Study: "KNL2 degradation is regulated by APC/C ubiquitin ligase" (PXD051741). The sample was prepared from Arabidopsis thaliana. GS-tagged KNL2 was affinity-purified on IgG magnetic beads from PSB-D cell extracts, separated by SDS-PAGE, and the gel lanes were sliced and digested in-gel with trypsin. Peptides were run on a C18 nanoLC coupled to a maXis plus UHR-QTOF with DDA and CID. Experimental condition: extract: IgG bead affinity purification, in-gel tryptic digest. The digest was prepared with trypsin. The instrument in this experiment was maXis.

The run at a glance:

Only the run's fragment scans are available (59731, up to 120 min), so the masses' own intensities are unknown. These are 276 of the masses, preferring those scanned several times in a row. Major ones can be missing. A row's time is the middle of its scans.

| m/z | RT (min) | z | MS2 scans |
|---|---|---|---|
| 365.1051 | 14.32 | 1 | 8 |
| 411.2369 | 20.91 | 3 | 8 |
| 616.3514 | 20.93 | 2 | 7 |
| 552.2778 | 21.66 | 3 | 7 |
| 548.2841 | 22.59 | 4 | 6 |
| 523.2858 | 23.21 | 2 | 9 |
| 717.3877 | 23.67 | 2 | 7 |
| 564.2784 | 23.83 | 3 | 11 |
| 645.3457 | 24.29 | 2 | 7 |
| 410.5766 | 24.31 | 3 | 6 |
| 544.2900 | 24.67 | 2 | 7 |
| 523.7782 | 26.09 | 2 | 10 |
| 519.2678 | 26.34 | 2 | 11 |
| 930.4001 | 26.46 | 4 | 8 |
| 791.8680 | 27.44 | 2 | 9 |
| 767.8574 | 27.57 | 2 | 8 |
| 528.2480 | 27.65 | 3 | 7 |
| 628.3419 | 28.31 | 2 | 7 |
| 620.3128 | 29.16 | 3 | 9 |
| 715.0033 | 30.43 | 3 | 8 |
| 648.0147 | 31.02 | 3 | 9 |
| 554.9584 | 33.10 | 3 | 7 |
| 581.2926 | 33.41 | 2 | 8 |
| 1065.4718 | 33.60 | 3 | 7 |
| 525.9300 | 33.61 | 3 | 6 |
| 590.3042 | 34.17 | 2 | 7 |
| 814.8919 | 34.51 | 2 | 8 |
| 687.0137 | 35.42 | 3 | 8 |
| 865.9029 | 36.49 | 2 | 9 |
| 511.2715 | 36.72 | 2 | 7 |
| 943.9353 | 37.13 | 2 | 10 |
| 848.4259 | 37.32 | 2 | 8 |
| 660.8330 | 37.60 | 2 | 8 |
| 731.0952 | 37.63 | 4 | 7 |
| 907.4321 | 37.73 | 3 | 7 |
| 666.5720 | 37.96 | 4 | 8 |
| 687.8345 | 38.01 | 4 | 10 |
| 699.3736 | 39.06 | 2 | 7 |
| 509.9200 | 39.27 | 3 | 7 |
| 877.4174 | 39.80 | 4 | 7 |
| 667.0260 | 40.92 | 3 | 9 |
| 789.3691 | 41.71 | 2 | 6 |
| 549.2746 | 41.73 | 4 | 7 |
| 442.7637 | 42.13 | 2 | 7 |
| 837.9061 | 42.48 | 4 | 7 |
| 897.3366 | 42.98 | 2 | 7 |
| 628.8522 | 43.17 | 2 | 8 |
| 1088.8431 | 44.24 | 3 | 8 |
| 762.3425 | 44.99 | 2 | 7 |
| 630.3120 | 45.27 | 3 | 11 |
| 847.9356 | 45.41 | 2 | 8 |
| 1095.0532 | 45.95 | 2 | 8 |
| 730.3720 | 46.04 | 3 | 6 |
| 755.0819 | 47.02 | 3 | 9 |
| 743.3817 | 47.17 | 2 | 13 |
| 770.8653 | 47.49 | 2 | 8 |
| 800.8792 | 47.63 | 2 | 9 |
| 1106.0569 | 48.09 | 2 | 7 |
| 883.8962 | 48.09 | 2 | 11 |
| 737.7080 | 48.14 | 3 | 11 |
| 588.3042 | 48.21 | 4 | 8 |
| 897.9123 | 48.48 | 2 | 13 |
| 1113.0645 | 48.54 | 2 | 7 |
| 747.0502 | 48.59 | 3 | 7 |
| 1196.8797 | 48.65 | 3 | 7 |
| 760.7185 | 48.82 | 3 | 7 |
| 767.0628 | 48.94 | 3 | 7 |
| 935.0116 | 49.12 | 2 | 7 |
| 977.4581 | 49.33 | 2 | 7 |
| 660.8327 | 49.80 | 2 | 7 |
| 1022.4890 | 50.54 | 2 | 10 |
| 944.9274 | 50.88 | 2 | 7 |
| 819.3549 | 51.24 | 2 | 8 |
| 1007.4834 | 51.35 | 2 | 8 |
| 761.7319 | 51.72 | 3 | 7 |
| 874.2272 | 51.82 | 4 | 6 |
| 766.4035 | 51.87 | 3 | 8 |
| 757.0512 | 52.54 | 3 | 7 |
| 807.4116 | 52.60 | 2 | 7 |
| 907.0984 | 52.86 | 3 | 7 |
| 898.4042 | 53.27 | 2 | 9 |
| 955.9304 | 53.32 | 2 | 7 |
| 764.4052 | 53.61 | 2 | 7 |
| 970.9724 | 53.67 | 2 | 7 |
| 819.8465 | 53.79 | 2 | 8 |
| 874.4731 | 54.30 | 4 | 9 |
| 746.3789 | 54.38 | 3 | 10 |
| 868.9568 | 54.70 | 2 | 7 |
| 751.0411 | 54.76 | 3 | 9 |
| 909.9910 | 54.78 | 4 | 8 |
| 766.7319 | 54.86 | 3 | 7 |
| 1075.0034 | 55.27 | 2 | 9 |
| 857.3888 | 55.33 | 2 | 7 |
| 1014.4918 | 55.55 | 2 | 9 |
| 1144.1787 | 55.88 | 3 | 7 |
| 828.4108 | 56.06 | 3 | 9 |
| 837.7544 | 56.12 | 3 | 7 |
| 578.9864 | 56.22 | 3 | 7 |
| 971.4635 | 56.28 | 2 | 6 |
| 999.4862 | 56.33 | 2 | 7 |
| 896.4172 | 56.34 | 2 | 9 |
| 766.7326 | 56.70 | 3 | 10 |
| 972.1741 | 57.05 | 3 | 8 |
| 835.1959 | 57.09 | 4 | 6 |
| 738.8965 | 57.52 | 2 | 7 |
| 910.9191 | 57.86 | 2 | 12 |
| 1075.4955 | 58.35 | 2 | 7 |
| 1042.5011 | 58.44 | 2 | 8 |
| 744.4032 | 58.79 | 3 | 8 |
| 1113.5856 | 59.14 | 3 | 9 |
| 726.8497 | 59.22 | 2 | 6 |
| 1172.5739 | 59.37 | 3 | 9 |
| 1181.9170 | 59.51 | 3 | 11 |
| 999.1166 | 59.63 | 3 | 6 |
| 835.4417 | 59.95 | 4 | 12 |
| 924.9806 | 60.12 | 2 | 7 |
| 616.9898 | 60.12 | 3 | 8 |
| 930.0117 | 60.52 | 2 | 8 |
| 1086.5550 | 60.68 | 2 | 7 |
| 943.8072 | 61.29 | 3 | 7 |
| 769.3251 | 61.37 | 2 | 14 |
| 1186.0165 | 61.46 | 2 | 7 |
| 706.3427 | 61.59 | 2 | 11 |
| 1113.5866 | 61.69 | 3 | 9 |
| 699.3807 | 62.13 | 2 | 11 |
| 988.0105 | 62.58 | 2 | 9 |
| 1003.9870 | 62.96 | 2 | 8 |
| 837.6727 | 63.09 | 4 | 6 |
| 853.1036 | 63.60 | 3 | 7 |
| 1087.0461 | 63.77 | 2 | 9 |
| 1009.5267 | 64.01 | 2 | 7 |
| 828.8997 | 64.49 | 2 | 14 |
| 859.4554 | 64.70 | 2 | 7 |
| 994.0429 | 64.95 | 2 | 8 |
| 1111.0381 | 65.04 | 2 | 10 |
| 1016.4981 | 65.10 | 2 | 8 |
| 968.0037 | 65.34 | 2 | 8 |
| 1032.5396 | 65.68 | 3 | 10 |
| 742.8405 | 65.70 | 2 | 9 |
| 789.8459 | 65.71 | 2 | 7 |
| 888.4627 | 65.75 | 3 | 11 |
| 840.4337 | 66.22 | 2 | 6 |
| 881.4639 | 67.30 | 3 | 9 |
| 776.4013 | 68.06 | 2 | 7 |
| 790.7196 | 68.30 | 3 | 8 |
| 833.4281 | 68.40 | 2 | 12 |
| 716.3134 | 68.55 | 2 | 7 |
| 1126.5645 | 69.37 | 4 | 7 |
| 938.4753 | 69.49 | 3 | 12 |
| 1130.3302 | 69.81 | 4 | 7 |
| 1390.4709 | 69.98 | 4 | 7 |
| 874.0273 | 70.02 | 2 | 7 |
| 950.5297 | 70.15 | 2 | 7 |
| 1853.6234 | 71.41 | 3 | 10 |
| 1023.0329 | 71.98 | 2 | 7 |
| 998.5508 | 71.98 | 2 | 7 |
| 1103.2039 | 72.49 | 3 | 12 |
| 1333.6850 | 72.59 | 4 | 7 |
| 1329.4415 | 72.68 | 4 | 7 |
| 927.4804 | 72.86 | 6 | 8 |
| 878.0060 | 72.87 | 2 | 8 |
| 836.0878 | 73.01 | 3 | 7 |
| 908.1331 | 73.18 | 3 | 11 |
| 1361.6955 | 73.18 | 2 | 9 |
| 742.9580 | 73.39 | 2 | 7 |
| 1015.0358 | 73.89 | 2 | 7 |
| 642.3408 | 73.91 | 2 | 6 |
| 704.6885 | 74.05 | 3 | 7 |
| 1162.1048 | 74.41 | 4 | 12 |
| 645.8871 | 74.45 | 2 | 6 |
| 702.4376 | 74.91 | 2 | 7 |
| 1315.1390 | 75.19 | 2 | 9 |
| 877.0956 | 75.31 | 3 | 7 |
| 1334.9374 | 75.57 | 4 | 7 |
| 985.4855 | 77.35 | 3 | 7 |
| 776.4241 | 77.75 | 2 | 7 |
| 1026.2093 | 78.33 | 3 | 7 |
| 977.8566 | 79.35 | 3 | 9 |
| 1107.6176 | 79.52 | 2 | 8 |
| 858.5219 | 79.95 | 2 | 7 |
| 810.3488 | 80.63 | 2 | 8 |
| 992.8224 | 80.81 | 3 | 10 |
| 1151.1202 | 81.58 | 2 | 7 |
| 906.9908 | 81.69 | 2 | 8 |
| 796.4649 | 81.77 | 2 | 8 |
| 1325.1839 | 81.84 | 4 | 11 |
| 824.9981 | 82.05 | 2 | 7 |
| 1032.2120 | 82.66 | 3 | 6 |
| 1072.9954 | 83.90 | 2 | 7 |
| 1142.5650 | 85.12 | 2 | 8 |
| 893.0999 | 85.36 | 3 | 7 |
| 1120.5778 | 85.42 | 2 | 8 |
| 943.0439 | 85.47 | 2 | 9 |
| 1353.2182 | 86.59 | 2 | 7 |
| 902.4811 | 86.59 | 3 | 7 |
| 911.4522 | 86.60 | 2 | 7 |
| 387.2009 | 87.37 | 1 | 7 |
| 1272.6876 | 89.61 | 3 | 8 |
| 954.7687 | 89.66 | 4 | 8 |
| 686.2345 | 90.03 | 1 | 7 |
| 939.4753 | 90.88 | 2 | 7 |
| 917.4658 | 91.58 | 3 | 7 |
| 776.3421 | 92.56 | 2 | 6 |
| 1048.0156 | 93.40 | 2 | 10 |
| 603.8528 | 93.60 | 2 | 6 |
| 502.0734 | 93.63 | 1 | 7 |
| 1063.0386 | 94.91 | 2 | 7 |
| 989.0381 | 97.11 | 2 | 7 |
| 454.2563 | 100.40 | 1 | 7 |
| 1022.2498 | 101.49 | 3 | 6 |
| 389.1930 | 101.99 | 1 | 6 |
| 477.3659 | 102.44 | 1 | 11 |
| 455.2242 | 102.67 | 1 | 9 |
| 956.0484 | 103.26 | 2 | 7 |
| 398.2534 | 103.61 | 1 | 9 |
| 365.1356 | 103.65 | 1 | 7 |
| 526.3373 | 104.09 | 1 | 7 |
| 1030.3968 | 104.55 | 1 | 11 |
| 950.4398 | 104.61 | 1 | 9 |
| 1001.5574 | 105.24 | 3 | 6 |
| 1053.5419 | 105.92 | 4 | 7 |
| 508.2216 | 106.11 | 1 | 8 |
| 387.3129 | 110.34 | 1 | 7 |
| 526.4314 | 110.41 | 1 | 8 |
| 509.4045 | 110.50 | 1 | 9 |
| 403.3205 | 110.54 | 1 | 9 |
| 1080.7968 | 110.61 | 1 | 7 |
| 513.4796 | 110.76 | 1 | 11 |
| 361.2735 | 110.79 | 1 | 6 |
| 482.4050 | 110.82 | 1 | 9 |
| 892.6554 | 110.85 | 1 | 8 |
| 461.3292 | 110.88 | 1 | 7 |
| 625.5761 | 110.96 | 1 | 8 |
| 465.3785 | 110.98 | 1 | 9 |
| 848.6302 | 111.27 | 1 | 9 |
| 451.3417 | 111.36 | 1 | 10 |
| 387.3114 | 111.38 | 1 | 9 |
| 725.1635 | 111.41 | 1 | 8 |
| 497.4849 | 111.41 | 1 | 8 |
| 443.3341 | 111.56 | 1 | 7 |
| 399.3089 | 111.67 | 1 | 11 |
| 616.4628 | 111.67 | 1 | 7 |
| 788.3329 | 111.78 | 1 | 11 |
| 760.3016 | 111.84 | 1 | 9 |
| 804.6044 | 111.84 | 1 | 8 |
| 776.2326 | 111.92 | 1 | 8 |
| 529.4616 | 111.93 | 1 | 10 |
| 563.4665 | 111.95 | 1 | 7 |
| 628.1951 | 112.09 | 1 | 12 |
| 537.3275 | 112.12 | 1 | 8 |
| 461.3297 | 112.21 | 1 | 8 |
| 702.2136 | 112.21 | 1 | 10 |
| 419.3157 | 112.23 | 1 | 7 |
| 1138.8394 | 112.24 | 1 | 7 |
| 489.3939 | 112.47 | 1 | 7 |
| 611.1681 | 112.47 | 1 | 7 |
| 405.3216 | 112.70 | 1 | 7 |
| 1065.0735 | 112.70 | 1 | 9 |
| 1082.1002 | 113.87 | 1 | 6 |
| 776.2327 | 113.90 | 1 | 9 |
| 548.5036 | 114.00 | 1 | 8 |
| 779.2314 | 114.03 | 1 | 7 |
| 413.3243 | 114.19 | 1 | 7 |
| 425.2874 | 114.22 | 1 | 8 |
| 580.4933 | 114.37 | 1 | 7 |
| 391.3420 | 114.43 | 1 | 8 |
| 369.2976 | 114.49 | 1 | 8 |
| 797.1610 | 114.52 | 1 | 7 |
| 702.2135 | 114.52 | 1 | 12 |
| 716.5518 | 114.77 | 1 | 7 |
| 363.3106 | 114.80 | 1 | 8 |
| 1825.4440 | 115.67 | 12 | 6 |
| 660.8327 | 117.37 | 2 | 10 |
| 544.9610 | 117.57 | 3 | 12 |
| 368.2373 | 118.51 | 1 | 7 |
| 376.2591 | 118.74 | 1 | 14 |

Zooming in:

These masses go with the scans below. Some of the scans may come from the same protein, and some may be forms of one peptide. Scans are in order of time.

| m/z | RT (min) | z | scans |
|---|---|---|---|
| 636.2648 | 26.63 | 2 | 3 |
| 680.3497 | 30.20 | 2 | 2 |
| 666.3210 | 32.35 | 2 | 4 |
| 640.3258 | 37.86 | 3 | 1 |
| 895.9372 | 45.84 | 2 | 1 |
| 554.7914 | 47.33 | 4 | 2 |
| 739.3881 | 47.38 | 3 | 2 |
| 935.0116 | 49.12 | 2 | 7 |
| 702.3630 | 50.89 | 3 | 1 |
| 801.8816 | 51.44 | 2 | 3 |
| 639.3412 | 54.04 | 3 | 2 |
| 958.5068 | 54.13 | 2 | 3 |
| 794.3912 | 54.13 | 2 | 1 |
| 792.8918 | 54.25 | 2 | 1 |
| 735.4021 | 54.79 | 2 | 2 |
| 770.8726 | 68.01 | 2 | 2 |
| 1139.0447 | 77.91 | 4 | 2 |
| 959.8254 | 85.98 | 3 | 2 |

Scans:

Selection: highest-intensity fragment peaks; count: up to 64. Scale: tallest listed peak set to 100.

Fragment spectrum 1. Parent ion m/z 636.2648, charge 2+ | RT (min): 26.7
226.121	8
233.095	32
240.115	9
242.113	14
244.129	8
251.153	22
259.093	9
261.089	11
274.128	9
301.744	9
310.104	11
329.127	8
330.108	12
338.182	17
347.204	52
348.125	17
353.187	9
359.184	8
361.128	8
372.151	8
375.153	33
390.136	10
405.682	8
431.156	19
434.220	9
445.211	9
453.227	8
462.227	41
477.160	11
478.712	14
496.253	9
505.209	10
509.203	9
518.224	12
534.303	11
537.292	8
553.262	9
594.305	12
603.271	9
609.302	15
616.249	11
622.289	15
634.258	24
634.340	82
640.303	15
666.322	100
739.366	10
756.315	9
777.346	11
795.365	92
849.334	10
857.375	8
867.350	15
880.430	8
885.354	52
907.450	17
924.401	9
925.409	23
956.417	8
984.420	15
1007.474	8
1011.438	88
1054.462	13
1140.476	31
Possible sequences:
#1 MESEEGFDATR (99%)
From: Protein transport protein SEC23 E (SEC23E, Q9LUG1)
Matched peaks: a2 (233.095), int EE (259.093), b2 (261.089), b3-H2O (330.108), y3 (347.204), b3 (348.125), y4-NH3 (445.211), y4 (462.227), b4 (477.160), y5 (609.302), y6 (666.322), y7-H2O (777.346), y7 (795.365), y8 (924.401), y9 (1011.438), y10 (1140.476)

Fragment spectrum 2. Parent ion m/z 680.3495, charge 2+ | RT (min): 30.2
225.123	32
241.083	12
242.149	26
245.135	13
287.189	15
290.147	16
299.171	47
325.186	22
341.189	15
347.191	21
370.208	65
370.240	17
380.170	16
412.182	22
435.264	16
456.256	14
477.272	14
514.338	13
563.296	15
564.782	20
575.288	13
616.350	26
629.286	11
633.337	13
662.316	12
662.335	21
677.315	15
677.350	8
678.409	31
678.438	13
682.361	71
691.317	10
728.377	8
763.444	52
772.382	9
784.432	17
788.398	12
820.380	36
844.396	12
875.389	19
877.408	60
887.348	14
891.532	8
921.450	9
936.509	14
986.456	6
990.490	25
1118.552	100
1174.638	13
Possible sequences:
#1 IQGAIGPC(cam)SSLEK (99%)
From: Protein transport protein SEC23 E (SEC23E, Q9LUG1)
Matched peaks: b2-NH3 (225.123), b2 (242.149), b3 (299.171), b4 (370.208), y5 (563.296), y7 (820.380), y8 (877.408), y9 (990.490), y11 (1118.552)

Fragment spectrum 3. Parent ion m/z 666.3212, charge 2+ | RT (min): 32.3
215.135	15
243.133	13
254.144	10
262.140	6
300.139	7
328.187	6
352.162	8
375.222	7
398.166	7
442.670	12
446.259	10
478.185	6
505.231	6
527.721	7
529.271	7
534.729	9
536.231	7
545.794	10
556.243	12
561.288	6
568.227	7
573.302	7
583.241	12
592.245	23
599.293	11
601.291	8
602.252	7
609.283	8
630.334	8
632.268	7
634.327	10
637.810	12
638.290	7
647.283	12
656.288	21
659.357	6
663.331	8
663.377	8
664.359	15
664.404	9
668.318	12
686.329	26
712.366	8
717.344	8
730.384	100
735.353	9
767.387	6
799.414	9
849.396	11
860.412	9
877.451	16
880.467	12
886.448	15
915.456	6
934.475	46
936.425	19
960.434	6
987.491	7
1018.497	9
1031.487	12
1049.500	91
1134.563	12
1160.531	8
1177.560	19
Possible sequences:
#1 GPQN(deam)GFPSSGLNR (99%)
From: Protein transport protein SEC23 E (SEC23E, Q9LUG1)
Matched peaks: b4 (398.166), y5-NH3 (529.271), b6 (602.252), y12 2+ (637.810), y7-H2O (712.366), y7 (730.384), y8 (877.451), y9 (934.475), y10-H2O (1031.487), y10 (1049.500), y11-NH3 (1160.531), y11 (1177.560)

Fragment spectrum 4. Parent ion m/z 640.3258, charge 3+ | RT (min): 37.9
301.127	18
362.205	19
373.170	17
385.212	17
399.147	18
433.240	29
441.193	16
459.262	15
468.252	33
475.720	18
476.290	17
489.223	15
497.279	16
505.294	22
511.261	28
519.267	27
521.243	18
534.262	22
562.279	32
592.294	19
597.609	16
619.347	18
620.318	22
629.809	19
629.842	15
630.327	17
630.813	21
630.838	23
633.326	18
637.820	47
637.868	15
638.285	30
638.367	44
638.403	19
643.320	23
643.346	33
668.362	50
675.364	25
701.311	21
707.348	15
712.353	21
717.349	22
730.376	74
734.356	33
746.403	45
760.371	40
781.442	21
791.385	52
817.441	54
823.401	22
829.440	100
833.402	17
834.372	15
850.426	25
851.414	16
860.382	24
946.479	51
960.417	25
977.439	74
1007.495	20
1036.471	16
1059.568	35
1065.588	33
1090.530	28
Possible sequences:
#1 KGASVADTVIGEGNTSAWR (90%)
From: Protein transport protein SEC23 E (SEC23E, Q9LUG1)
Matched peaks: int SVAD (373.170), y9 2+ (489.223), b6-NH3 (497.279), y4 (519.267), y5 (620.318), b8-H2O (712.353), b8 (730.376), y6 (734.356), y7 (791.385), y16-NH3 2+ (823.401), b9 (829.440), y9-NH3 (960.417), y9 (977.439), y10 (1090.530)

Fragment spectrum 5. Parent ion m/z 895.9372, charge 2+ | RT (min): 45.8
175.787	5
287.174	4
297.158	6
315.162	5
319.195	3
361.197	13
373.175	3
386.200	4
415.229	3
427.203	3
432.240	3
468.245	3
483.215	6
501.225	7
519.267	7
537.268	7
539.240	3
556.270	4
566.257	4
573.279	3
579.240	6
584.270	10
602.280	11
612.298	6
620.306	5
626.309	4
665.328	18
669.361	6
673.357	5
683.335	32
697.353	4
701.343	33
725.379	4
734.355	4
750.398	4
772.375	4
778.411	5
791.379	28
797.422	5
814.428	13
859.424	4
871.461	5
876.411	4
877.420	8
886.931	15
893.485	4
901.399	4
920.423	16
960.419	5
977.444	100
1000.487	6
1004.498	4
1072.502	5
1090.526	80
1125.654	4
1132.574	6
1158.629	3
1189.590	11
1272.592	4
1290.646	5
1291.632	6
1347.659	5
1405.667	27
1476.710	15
Compared with scan 4, this peptide measures about 128.10 Da lighter. The peaks in common include scan 4's y4, y5, y6, y7, y9 and y10. Shifted by that mass: scan 4's b8 to 602.280 (b7 here), b9 to 701.343 (b8 here).
Possible sequences:
#1 GASVADTVIGEGNTSAWR (99%)
From: Protein transport protein SEC23 E (SEC23E, Q9LUG1)
Matched peaks: b4-H2O (297.158), b4 (315.162), y2 (361.197), b5 (386.200), y3 (432.240), b6-H2O (483.215), b6 (501.225), y4 (519.267), b7-H2O (584.270), b7 (602.280), y5 (620.306), b8-H2O (683.335), b8 (701.343), y6 (734.355), y7 (791.379), b9 (814.428), b10 (871.461), precursor-H2O 2+ (886.931), y8 (920.423), y9-NH3 (960.419), y9 (977.444), b11 (1000.487), y10-H2O (1072.502), y10 (1090.526), y11 (1189.590), b14 (1272.592), y12 (1290.646), y13 (1405.667), y14 (1476.710)

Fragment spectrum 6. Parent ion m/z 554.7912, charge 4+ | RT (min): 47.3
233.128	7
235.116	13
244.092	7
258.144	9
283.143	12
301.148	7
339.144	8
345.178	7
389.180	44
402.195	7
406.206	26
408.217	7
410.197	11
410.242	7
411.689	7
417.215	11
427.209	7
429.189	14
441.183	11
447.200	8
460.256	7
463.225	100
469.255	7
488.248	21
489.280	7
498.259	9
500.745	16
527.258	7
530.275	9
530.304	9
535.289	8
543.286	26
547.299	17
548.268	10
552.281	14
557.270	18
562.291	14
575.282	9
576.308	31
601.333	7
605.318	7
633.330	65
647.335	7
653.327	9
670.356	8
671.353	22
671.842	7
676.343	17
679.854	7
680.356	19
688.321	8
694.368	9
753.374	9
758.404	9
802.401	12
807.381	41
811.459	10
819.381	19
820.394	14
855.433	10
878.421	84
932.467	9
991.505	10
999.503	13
Possible sequences:
#1 GDKEISKDQILDQLGLGGSSR (90%)
From: Protein transport protein SEC23 E (SEC23E, Q9LUG1)
Matched peaks: b3-H2O (283.143), b3 (301.148), y4-NH3 (389.180), y4 (406.206), y5 (463.225), b5 (543.286), y6 (576.308), b11-H2O 2+ (605.318), y7 (633.330), b12 2+ (671.842), b7 (758.404), b8-H2O (855.433)

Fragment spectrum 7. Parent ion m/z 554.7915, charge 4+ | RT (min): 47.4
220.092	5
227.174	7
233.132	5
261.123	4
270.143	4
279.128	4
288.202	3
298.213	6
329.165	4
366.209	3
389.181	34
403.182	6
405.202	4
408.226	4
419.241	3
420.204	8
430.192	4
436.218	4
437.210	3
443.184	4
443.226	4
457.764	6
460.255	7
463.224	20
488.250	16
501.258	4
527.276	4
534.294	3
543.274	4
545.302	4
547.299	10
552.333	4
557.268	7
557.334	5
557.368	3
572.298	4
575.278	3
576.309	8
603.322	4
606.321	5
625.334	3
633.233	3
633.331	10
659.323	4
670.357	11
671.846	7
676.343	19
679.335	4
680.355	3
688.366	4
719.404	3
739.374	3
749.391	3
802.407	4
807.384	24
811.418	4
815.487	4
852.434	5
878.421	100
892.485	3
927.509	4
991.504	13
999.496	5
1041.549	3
The same precursor as scan 6 and at about the same time. The peaks in common include that scan's b5, b12 2+, y5, y6 and y7.
Possible sequences:
#1 GDKEISKDQILDQLGLGGSSR (90%)
From: Protein transport protein SEC23 E (SEC23E, Q9LUG1)
Matched peaks: y4-NH3 (389.181), b4 (430.192), y5 (463.224), b5 (543.274), y6 (576.309), y7 (633.331), b12 2+ (671.846)

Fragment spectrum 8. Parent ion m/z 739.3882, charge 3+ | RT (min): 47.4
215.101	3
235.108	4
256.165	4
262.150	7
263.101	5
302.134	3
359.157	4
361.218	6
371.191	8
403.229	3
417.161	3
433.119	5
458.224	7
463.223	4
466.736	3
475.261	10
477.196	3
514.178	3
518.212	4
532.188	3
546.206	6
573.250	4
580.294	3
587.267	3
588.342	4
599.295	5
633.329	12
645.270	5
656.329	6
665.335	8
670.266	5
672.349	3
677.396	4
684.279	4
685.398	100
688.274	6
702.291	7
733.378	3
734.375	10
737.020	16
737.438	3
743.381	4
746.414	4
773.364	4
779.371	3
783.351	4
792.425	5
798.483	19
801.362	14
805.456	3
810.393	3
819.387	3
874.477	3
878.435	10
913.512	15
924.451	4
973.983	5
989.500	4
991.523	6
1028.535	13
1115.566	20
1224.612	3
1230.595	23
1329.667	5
Possible sequences:
#1 GDKEISKDQILDQLGLGGSSR (90%)
From: Protein transport protein SEC23 E (SEC23E, Q9LUG1)
Matched peaks: y2 (262.150), b7-NH3 2+ (371.191), y5 (463.223), y7 (633.329), precursor-H2O 3+ (733.378), y8 (746.414), b14 2+ (792.425), y9 (874.477), y10 (989.500)

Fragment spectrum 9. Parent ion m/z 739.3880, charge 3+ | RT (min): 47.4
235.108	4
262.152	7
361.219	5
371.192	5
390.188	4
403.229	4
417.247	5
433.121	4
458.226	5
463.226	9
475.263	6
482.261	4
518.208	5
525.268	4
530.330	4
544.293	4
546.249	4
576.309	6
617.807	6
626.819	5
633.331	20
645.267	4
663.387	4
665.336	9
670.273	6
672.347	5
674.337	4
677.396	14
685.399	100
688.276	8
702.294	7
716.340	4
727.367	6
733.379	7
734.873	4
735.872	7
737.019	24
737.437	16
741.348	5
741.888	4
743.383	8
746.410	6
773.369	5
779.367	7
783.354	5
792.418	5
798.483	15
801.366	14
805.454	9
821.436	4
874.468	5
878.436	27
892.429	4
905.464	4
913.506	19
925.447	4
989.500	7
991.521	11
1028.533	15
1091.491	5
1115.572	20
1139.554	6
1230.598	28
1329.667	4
Same precursor as scan 8 and at about the same time. Shared peaks include that scan's b14 2+, y2, y5, y7, y8, y9 and y10.
Possible sequences:
#1 GDKEISKDQILDQLGLGGSSR (90%)
From: Protein transport protein SEC23 E (SEC23E, Q9LUG1)
Matched peaks: y2 (262.152), b7-NH3 2+ (371.192), y5 (463.226), b5-H2O (525.268), y6 (576.309), y7 (633.331), b13-NH3 2+ (727.367), precursor-H2O 3+ (733.379), b13 2+ (735.872), y8 (746.410), b14 2+ (792.418), y9 (874.468), y10 (989.500)

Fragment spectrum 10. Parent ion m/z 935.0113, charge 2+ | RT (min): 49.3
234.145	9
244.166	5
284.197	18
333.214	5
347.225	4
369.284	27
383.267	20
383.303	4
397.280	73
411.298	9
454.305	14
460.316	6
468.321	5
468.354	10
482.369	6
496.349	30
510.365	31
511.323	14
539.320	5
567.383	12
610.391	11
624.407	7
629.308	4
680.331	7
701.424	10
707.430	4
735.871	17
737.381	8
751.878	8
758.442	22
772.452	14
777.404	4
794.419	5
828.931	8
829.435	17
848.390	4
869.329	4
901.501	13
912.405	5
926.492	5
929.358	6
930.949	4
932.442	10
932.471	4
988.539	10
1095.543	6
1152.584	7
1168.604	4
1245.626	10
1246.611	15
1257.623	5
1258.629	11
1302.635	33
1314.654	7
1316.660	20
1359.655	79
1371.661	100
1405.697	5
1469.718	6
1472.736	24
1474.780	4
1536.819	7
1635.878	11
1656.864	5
Possible sequences:
#1 IVALIGGPC(cam)TEGPGTIVSK (99%)
From: Protein transport protein SEC23 E (SEC23E, Q9LUG1)
Matched peaks: y2 (234.145), b3 (284.197), y3 (333.214), a4 (369.284), b4 (397.280), a5 (482.369), b5 (510.365), b6 (567.383), b7 (624.407), y14 2+ (680.331), y7 (701.424), y8 (758.442), y17 2+ (828.931), precursor-NH3 2+ (926.492), y10 (988.539), b12 (1168.604), y12 (1245.626), y13 (1302.635), y14 (1359.655), b15-H2O (1405.697), y15 (1472.736), b16 (1536.819), b17 (1635.878), y17 (1656.864)

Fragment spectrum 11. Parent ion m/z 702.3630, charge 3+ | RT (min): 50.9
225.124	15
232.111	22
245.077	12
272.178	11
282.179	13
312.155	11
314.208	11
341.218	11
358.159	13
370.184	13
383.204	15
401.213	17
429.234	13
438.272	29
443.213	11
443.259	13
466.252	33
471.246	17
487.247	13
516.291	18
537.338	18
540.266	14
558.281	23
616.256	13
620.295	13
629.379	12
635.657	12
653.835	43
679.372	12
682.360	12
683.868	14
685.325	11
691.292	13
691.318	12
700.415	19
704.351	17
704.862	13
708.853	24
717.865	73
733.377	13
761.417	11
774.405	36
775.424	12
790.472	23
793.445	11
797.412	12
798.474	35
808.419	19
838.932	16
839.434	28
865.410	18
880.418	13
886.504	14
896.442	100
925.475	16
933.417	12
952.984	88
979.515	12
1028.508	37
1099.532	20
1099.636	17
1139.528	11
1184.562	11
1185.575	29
Possible sequences:
#1 SLLDELQSDQWPVKPGHR (90%)
From: Protein transport protein SEC23 E (SEC23E, Q9LUG1)
Matched peaks: b3 (314.208), int LDE (358.159), b4 (429.234), y4 (466.252), int LLDE (471.246), b5-H2O (540.266), b5 (558.281), y16 3+ (635.657), y11 2+ (653.835), y12 2+ (717.865), y13 2+ (774.405), y7 (790.472), y14 2+ (838.932), y14 2+ isotope (839.434), y15 2+ (896.442), y16 2+ (952.984)

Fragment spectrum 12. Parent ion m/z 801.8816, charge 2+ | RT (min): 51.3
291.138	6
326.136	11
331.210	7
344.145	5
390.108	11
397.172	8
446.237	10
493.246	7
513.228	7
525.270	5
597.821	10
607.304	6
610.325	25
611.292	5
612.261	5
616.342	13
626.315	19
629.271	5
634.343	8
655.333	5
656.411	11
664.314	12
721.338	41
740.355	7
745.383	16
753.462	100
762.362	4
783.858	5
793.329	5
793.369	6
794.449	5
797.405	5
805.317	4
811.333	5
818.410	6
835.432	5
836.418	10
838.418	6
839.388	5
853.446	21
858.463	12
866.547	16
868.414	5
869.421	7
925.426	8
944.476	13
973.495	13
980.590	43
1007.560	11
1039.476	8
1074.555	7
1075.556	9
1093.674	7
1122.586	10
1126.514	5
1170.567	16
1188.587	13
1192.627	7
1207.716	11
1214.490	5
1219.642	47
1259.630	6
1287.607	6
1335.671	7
Possible sequences:
#1 (ac)-AETANTDLEGIDGVR (99%)
From: Protein transport protein SEC23 E (SEC23E, Q9LUG1)
Matched peaks: b3-H2O (326.136), y3 (331.210), b3 (344.145), b4-H2O (397.172), y4 (446.237), b6-H2O (612.261), y6 (616.342), y7 (745.383), precursor-NH3 2+ (793.369), y8 (858.463), y9 (973.495), y10 (1074.555), y10 isotope (1075.556), y11-H2O (1170.567), y11 (1188.587), y12 (1259.630)

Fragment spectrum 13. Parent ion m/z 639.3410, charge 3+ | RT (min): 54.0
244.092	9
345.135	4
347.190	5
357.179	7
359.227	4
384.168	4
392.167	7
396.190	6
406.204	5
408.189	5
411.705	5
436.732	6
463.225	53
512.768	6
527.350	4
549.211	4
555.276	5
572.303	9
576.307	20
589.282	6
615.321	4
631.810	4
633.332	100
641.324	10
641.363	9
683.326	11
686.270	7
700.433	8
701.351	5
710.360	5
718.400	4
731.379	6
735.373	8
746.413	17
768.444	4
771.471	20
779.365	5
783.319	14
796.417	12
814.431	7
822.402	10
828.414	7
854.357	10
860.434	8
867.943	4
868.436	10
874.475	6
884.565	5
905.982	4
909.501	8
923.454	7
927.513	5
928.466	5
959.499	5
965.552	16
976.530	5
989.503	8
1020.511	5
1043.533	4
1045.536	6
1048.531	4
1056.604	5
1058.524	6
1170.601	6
Relative to scan 6, the neutral mass is about 300.13 Da lighter. The peaks in common include that scan's y4, y5, y6 and y7.
Possible sequences:
#1 EISKDQILDQLGLGGSSR (99%)
From: Protein transport protein SEC23 E (SEC23E, Q9LUG1)
Matched peaks: int DQ (244.092), int DQI (357.179), y4 (406.204), y5 (463.225), b9-H2O 2+ (512.768), b5-H2O (555.276), y6 (576.307), y7-H2O (615.321), y7 (633.332), b6 (701.351), b13-H2O 2+ (718.400), y8 (746.413), b7-H2O (796.417), b7 (814.431), y9 (874.475), b8-H2O (909.501), b8 (927.513), y10 (989.503), b10 (1170.601)

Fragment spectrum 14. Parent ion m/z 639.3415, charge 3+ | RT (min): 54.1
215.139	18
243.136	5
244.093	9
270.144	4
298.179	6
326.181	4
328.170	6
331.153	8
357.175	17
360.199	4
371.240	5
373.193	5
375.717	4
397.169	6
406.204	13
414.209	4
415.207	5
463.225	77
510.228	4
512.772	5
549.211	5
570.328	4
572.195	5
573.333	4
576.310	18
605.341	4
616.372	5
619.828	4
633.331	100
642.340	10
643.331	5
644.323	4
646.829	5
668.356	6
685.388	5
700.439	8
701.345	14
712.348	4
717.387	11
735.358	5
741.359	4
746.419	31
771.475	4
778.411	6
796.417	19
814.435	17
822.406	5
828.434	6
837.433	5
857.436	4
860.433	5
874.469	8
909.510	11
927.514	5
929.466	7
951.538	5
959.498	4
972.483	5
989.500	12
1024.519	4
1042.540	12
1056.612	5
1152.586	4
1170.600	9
The same precursor as scan 13 and at about the same time. Recurring here: scan 13's b10, y4, y5, y6, y7, y8, y9 and y10.
Possible sequences:
#1 EISKDQILDQLGLGGSSR (99%)
From: Protein transport protein SEC23 E (SEC23E, Q9LUG1)
Matched peaks: a2 (215.139), b2 (243.136), int DQ (244.093), int DQI (357.175), y4 (406.204), y5 (463.225), b9-H2O 2+ (512.772), y6 (576.310), y7 (633.331), b11 2+ (642.340), b6 (701.345), y8 (746.419), b7-H2O (796.417), b7 (814.435), y16-H2O 2+ (828.434), y9 (874.469), b8-H2O (909.510), b8 (927.514), y10 (989.500), b9 (1042.540), b10-H2O (1152.586), b10 (1170.600)

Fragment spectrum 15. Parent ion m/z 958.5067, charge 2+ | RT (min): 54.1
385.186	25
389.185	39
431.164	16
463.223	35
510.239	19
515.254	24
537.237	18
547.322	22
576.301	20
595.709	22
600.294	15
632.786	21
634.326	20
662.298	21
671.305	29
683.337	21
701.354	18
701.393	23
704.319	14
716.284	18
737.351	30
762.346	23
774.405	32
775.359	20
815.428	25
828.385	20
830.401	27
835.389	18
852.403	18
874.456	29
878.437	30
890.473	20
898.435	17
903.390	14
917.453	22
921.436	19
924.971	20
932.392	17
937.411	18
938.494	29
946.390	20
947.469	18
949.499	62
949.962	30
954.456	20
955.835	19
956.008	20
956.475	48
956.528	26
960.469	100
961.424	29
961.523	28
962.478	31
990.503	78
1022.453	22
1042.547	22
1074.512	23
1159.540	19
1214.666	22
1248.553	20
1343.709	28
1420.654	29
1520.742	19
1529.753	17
Same neutral mass as scan 13, in a different charge state and at about the same time. Recurring here: that scan's b6, y5, y6 and y9.
Possible sequences:
#1 EISKDQILDQLGLGGSSR (90%)
From: Protein transport protein SEC23 E (SEC23E, Q9LUG1)
Matched peaks: y4-NH3 (389.185), y5 (463.223), y6 (576.301), b6-H2O (683.337), b6 (701.354), y9 (874.456), precursor-H2O 2+ (949.499), b9 (1042.547), y13 (1343.709)

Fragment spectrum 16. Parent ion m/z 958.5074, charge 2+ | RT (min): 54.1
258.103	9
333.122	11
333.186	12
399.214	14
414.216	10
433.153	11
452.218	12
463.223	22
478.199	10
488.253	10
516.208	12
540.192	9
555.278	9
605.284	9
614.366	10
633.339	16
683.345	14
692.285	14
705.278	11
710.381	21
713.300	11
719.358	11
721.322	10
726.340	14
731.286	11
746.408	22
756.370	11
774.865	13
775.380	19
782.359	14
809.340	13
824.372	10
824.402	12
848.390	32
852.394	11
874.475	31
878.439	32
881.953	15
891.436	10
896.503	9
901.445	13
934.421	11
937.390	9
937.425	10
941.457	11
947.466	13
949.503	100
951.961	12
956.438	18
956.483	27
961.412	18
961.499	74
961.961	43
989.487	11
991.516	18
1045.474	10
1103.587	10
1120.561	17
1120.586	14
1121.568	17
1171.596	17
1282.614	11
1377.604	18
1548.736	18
Same neutral mass as scan 13, at another charge and at about the same time. Shared peaks include scan 13's y5, y7, y8, y9 and y10.
Possible sequences:
#1 EISKDQILDQLGLGGSSR (90%)
From: Protein transport protein SEC23 E (SEC23E, Q9LUG1)
Matched peaks: y5 (463.223), b5-H2O (555.278), y7 (633.339), b6-H2O (683.345), y8 (746.408), y9 (874.475), precursor-H2O 2+ (949.503), y10 (989.487)

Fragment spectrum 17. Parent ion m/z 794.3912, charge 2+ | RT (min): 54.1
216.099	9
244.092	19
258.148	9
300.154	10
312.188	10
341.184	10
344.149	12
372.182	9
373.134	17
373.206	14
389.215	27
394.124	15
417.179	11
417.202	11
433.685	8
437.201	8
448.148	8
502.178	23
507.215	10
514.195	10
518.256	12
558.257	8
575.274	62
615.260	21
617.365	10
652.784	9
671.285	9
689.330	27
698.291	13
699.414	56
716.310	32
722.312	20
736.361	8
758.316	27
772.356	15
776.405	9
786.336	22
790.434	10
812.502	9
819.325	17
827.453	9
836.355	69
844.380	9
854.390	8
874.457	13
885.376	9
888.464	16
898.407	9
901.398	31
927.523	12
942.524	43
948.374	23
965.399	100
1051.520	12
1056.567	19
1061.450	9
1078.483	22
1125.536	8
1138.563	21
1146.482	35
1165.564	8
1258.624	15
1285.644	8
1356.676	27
Possible sequences:
#1 EVAFSYSILSDPEK with an M+3 precursor (90%)
From: Chaperone protein dnaJ 15 (ATJ15, Q9ZSY2)
Matched peaks: y2-H2O (258.148), b3 (300.154), y3 (373.206), y5 (575.274), y8 (888.464), y9 (1051.520), y10 (1138.563), y11 (1285.644), y12 (1356.676)

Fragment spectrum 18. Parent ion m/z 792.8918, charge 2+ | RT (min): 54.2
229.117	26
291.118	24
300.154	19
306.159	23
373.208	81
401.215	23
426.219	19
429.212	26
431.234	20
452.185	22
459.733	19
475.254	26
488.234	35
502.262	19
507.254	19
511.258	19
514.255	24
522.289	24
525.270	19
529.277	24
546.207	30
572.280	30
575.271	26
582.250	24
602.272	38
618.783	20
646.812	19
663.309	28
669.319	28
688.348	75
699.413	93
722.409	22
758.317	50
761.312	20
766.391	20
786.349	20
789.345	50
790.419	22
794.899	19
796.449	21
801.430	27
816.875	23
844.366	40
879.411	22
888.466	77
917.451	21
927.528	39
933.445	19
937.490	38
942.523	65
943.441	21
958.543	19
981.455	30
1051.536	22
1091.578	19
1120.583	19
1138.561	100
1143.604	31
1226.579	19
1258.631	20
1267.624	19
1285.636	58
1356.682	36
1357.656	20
Possible sequences:
#1 EVAFSYSILSDPEK (99%)
From: Chaperone protein dnaJ 15 (ATJ15, Q9ZSY2)
Matched peaks: b2 (229.117), b3 (300.154), y3 (373.208), y7 2+ (401.215), b4-H2O (429.212), y4 (488.234), y5 (575.271), y6 (688.348), y7 (801.430), b8-H2O (879.411), y8 (888.466), y9 (1051.536), y10 (1138.561), y11-H2O (1267.624), y11 (1285.636), y12 (1356.682)

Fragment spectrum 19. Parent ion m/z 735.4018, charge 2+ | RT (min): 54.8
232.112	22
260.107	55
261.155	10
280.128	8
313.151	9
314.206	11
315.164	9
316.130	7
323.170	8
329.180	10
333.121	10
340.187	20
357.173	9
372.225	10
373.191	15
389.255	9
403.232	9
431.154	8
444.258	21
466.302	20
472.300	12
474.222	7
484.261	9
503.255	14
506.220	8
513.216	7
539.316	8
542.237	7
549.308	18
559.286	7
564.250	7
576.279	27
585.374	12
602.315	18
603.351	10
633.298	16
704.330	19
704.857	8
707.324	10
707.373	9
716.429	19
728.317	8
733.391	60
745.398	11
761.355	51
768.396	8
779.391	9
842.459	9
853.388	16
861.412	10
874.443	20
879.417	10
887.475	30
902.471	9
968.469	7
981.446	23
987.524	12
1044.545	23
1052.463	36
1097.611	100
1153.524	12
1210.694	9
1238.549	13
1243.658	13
Possible sequences:
#1 C(cam)VIPLAAC(cam)ISPIR (90%)
From: Protein transport protein SEC23 E (SEC23E, Q9LUG1)
Matched peaks: a2 (232.112), b2 (260.107), b3 (373.191), y10 2+ (549.308), y5 (585.374), y6 (745.398), y8 (887.475), y10 (1097.611), y11 (1210.694)

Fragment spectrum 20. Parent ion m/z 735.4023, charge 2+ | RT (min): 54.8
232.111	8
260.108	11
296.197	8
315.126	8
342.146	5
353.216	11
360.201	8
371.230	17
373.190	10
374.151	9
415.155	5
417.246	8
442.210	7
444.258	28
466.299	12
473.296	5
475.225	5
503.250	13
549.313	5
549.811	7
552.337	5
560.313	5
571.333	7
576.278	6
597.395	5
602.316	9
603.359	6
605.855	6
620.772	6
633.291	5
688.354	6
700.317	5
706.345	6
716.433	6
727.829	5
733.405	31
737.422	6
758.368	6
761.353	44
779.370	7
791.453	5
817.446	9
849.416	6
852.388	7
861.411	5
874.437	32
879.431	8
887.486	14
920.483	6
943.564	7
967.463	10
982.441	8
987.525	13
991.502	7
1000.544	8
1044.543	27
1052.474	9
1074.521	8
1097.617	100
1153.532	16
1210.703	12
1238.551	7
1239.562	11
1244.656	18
The same precursor as scan 19 and at about the same time. The peaks in common include that scan's b2, b3, y8, y10, y10 2+ and y11.
Possible sequences:
#1 C(cam)VIPLAAC(cam)ISPIR (90%)
From: Protein transport protein SEC23 E (SEC23E, Q9LUG1)
Matched peaks: a2 (232.111), b2 (260.108), b3 (373.190), y10 2+ (549.313), y10 2+ isotope (549.811), y11 2+ (605.855), y8 (887.486), y10 (1097.617), y11 (1210.703)
Further peaks fit a co-eluting peptide: TMWAEFEWENK, 2+, precursor 735.82. Ions: y4 (576.278), y6 (852.388), y8 (1052.474), y9 (1238.551)

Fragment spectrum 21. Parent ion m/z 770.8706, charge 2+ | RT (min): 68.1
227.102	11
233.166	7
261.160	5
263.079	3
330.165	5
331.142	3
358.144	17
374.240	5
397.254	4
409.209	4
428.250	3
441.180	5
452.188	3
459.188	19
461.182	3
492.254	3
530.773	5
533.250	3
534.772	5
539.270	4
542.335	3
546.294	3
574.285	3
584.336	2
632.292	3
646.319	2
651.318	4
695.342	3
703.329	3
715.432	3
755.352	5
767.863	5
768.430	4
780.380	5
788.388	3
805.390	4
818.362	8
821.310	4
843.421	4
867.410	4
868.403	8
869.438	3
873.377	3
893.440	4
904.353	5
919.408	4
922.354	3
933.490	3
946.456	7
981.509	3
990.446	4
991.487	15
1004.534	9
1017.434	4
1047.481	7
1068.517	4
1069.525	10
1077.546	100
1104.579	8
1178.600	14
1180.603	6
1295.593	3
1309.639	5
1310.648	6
Possible sequences:
#1 FLLPASEC(cam)EFTLN (60%)
From: Protein transport protein SEC23 E (SEC23E, Q9LUG1), if the peptide is right
Matched peaks: a2 (233.166), b2 (261.160), y3-NH3 (330.165), b3 (374.240), b5 (542.335), b9 (1047.481), b11 (1295.593)

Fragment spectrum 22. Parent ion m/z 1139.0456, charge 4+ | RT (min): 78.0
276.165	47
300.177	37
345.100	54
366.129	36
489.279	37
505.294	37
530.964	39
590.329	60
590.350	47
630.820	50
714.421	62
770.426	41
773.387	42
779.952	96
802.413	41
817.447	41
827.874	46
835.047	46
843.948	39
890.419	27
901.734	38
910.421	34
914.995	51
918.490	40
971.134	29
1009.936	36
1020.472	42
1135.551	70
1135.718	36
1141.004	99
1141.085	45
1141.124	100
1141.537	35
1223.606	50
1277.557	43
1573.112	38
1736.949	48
Possible sequences: unknown

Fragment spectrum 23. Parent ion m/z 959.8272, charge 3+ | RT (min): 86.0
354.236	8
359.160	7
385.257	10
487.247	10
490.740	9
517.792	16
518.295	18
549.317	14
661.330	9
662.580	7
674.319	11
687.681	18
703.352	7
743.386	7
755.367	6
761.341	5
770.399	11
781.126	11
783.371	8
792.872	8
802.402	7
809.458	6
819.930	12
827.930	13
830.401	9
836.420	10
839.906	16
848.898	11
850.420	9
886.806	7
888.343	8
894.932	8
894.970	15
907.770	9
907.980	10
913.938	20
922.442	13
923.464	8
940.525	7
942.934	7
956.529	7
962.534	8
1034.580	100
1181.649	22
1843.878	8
Possible sequences:
#1 KDDPASFTLNPYFSLFPQFIFNLR (90%)
From: Protein transport protein SEC23 E (SEC23E, Q9LUG1)
Matched peaks: b3 (359.160), y8 2+ (517.792), y8 2+ isotope (518.295), y4 (549.317), int PYFSLF (755.367), b7 (761.341), b14-H2O 2+ (783.371), y6 (809.458), b15-H2O 2+ (839.906), b15 2+ (848.898), y14 2+ (894.970), b16-NH3 2+ (913.938), b16 2+ (922.442), y8 (1034.580), y9 (1181.649), b16 (1843.878)

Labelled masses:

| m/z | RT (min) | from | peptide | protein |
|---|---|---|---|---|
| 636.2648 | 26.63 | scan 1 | MESEEGFDATR | SEC23E |
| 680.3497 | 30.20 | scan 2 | IQGAIGPC(cam)SSLEK | SEC23E |
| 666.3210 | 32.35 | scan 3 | GPQN(deam)GFPSSGLNR | SEC23E |
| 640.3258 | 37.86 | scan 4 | KGASVADTVIGEGNTSAWR | SEC23E |
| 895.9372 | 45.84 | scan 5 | GASVADTVIGEGNTSAWR | SEC23E |
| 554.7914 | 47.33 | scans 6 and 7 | GDKEISKDQILDQLGLGGSSR | SEC23E |
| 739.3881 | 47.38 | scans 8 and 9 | GDKEISKDQILDQLGLGGSSR | SEC23E |
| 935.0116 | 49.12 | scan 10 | IVALIGGPC(cam)TEGPGTIVSK | SEC23E |
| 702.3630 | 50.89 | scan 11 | SLLDELQSDQWPVKPGHR | SEC23E |
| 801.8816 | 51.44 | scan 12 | (ac)-AETANTDLEGIDGVR | SEC23E |
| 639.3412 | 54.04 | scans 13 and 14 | EISKDQILDQLGLGGSSR | SEC23E |
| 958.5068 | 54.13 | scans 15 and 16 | EISKDQILDQLGLGGSSR | SEC23E |
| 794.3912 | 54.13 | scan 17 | EVAFSYSILSDPEK with an M+3 precursor | ATJ15 |
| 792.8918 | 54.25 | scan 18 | EVAFSYSILSDPEK | ATJ15 |
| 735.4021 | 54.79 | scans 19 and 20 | C(cam)VIPLAAC(cam)ISPIR | SEC23E |
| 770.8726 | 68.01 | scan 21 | FLLPASEC(cam)EFTLN (uncertain) | SEC23E, if the peptide is right |
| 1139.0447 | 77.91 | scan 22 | not assigned | - |
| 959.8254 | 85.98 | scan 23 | KDDPASFTLNPYFSLFPQFIFNLR | SEC23E |

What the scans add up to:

- Scans 1, 2, 3, 4, 5, 6, 7, 8, 9, 10, 11, 12, 13, 14, 15, 16, 19, 20 and 23: 12 peptides of Protein transport protein SEC23 E (SEC23E, Q9LUG1). These scans cover residues 2-16, 32-44, 193-213, 219-231, 245-262, 289-307, 418-449, 537-547 and 565-588 of its 765 residues. Scan 21 may belong here too.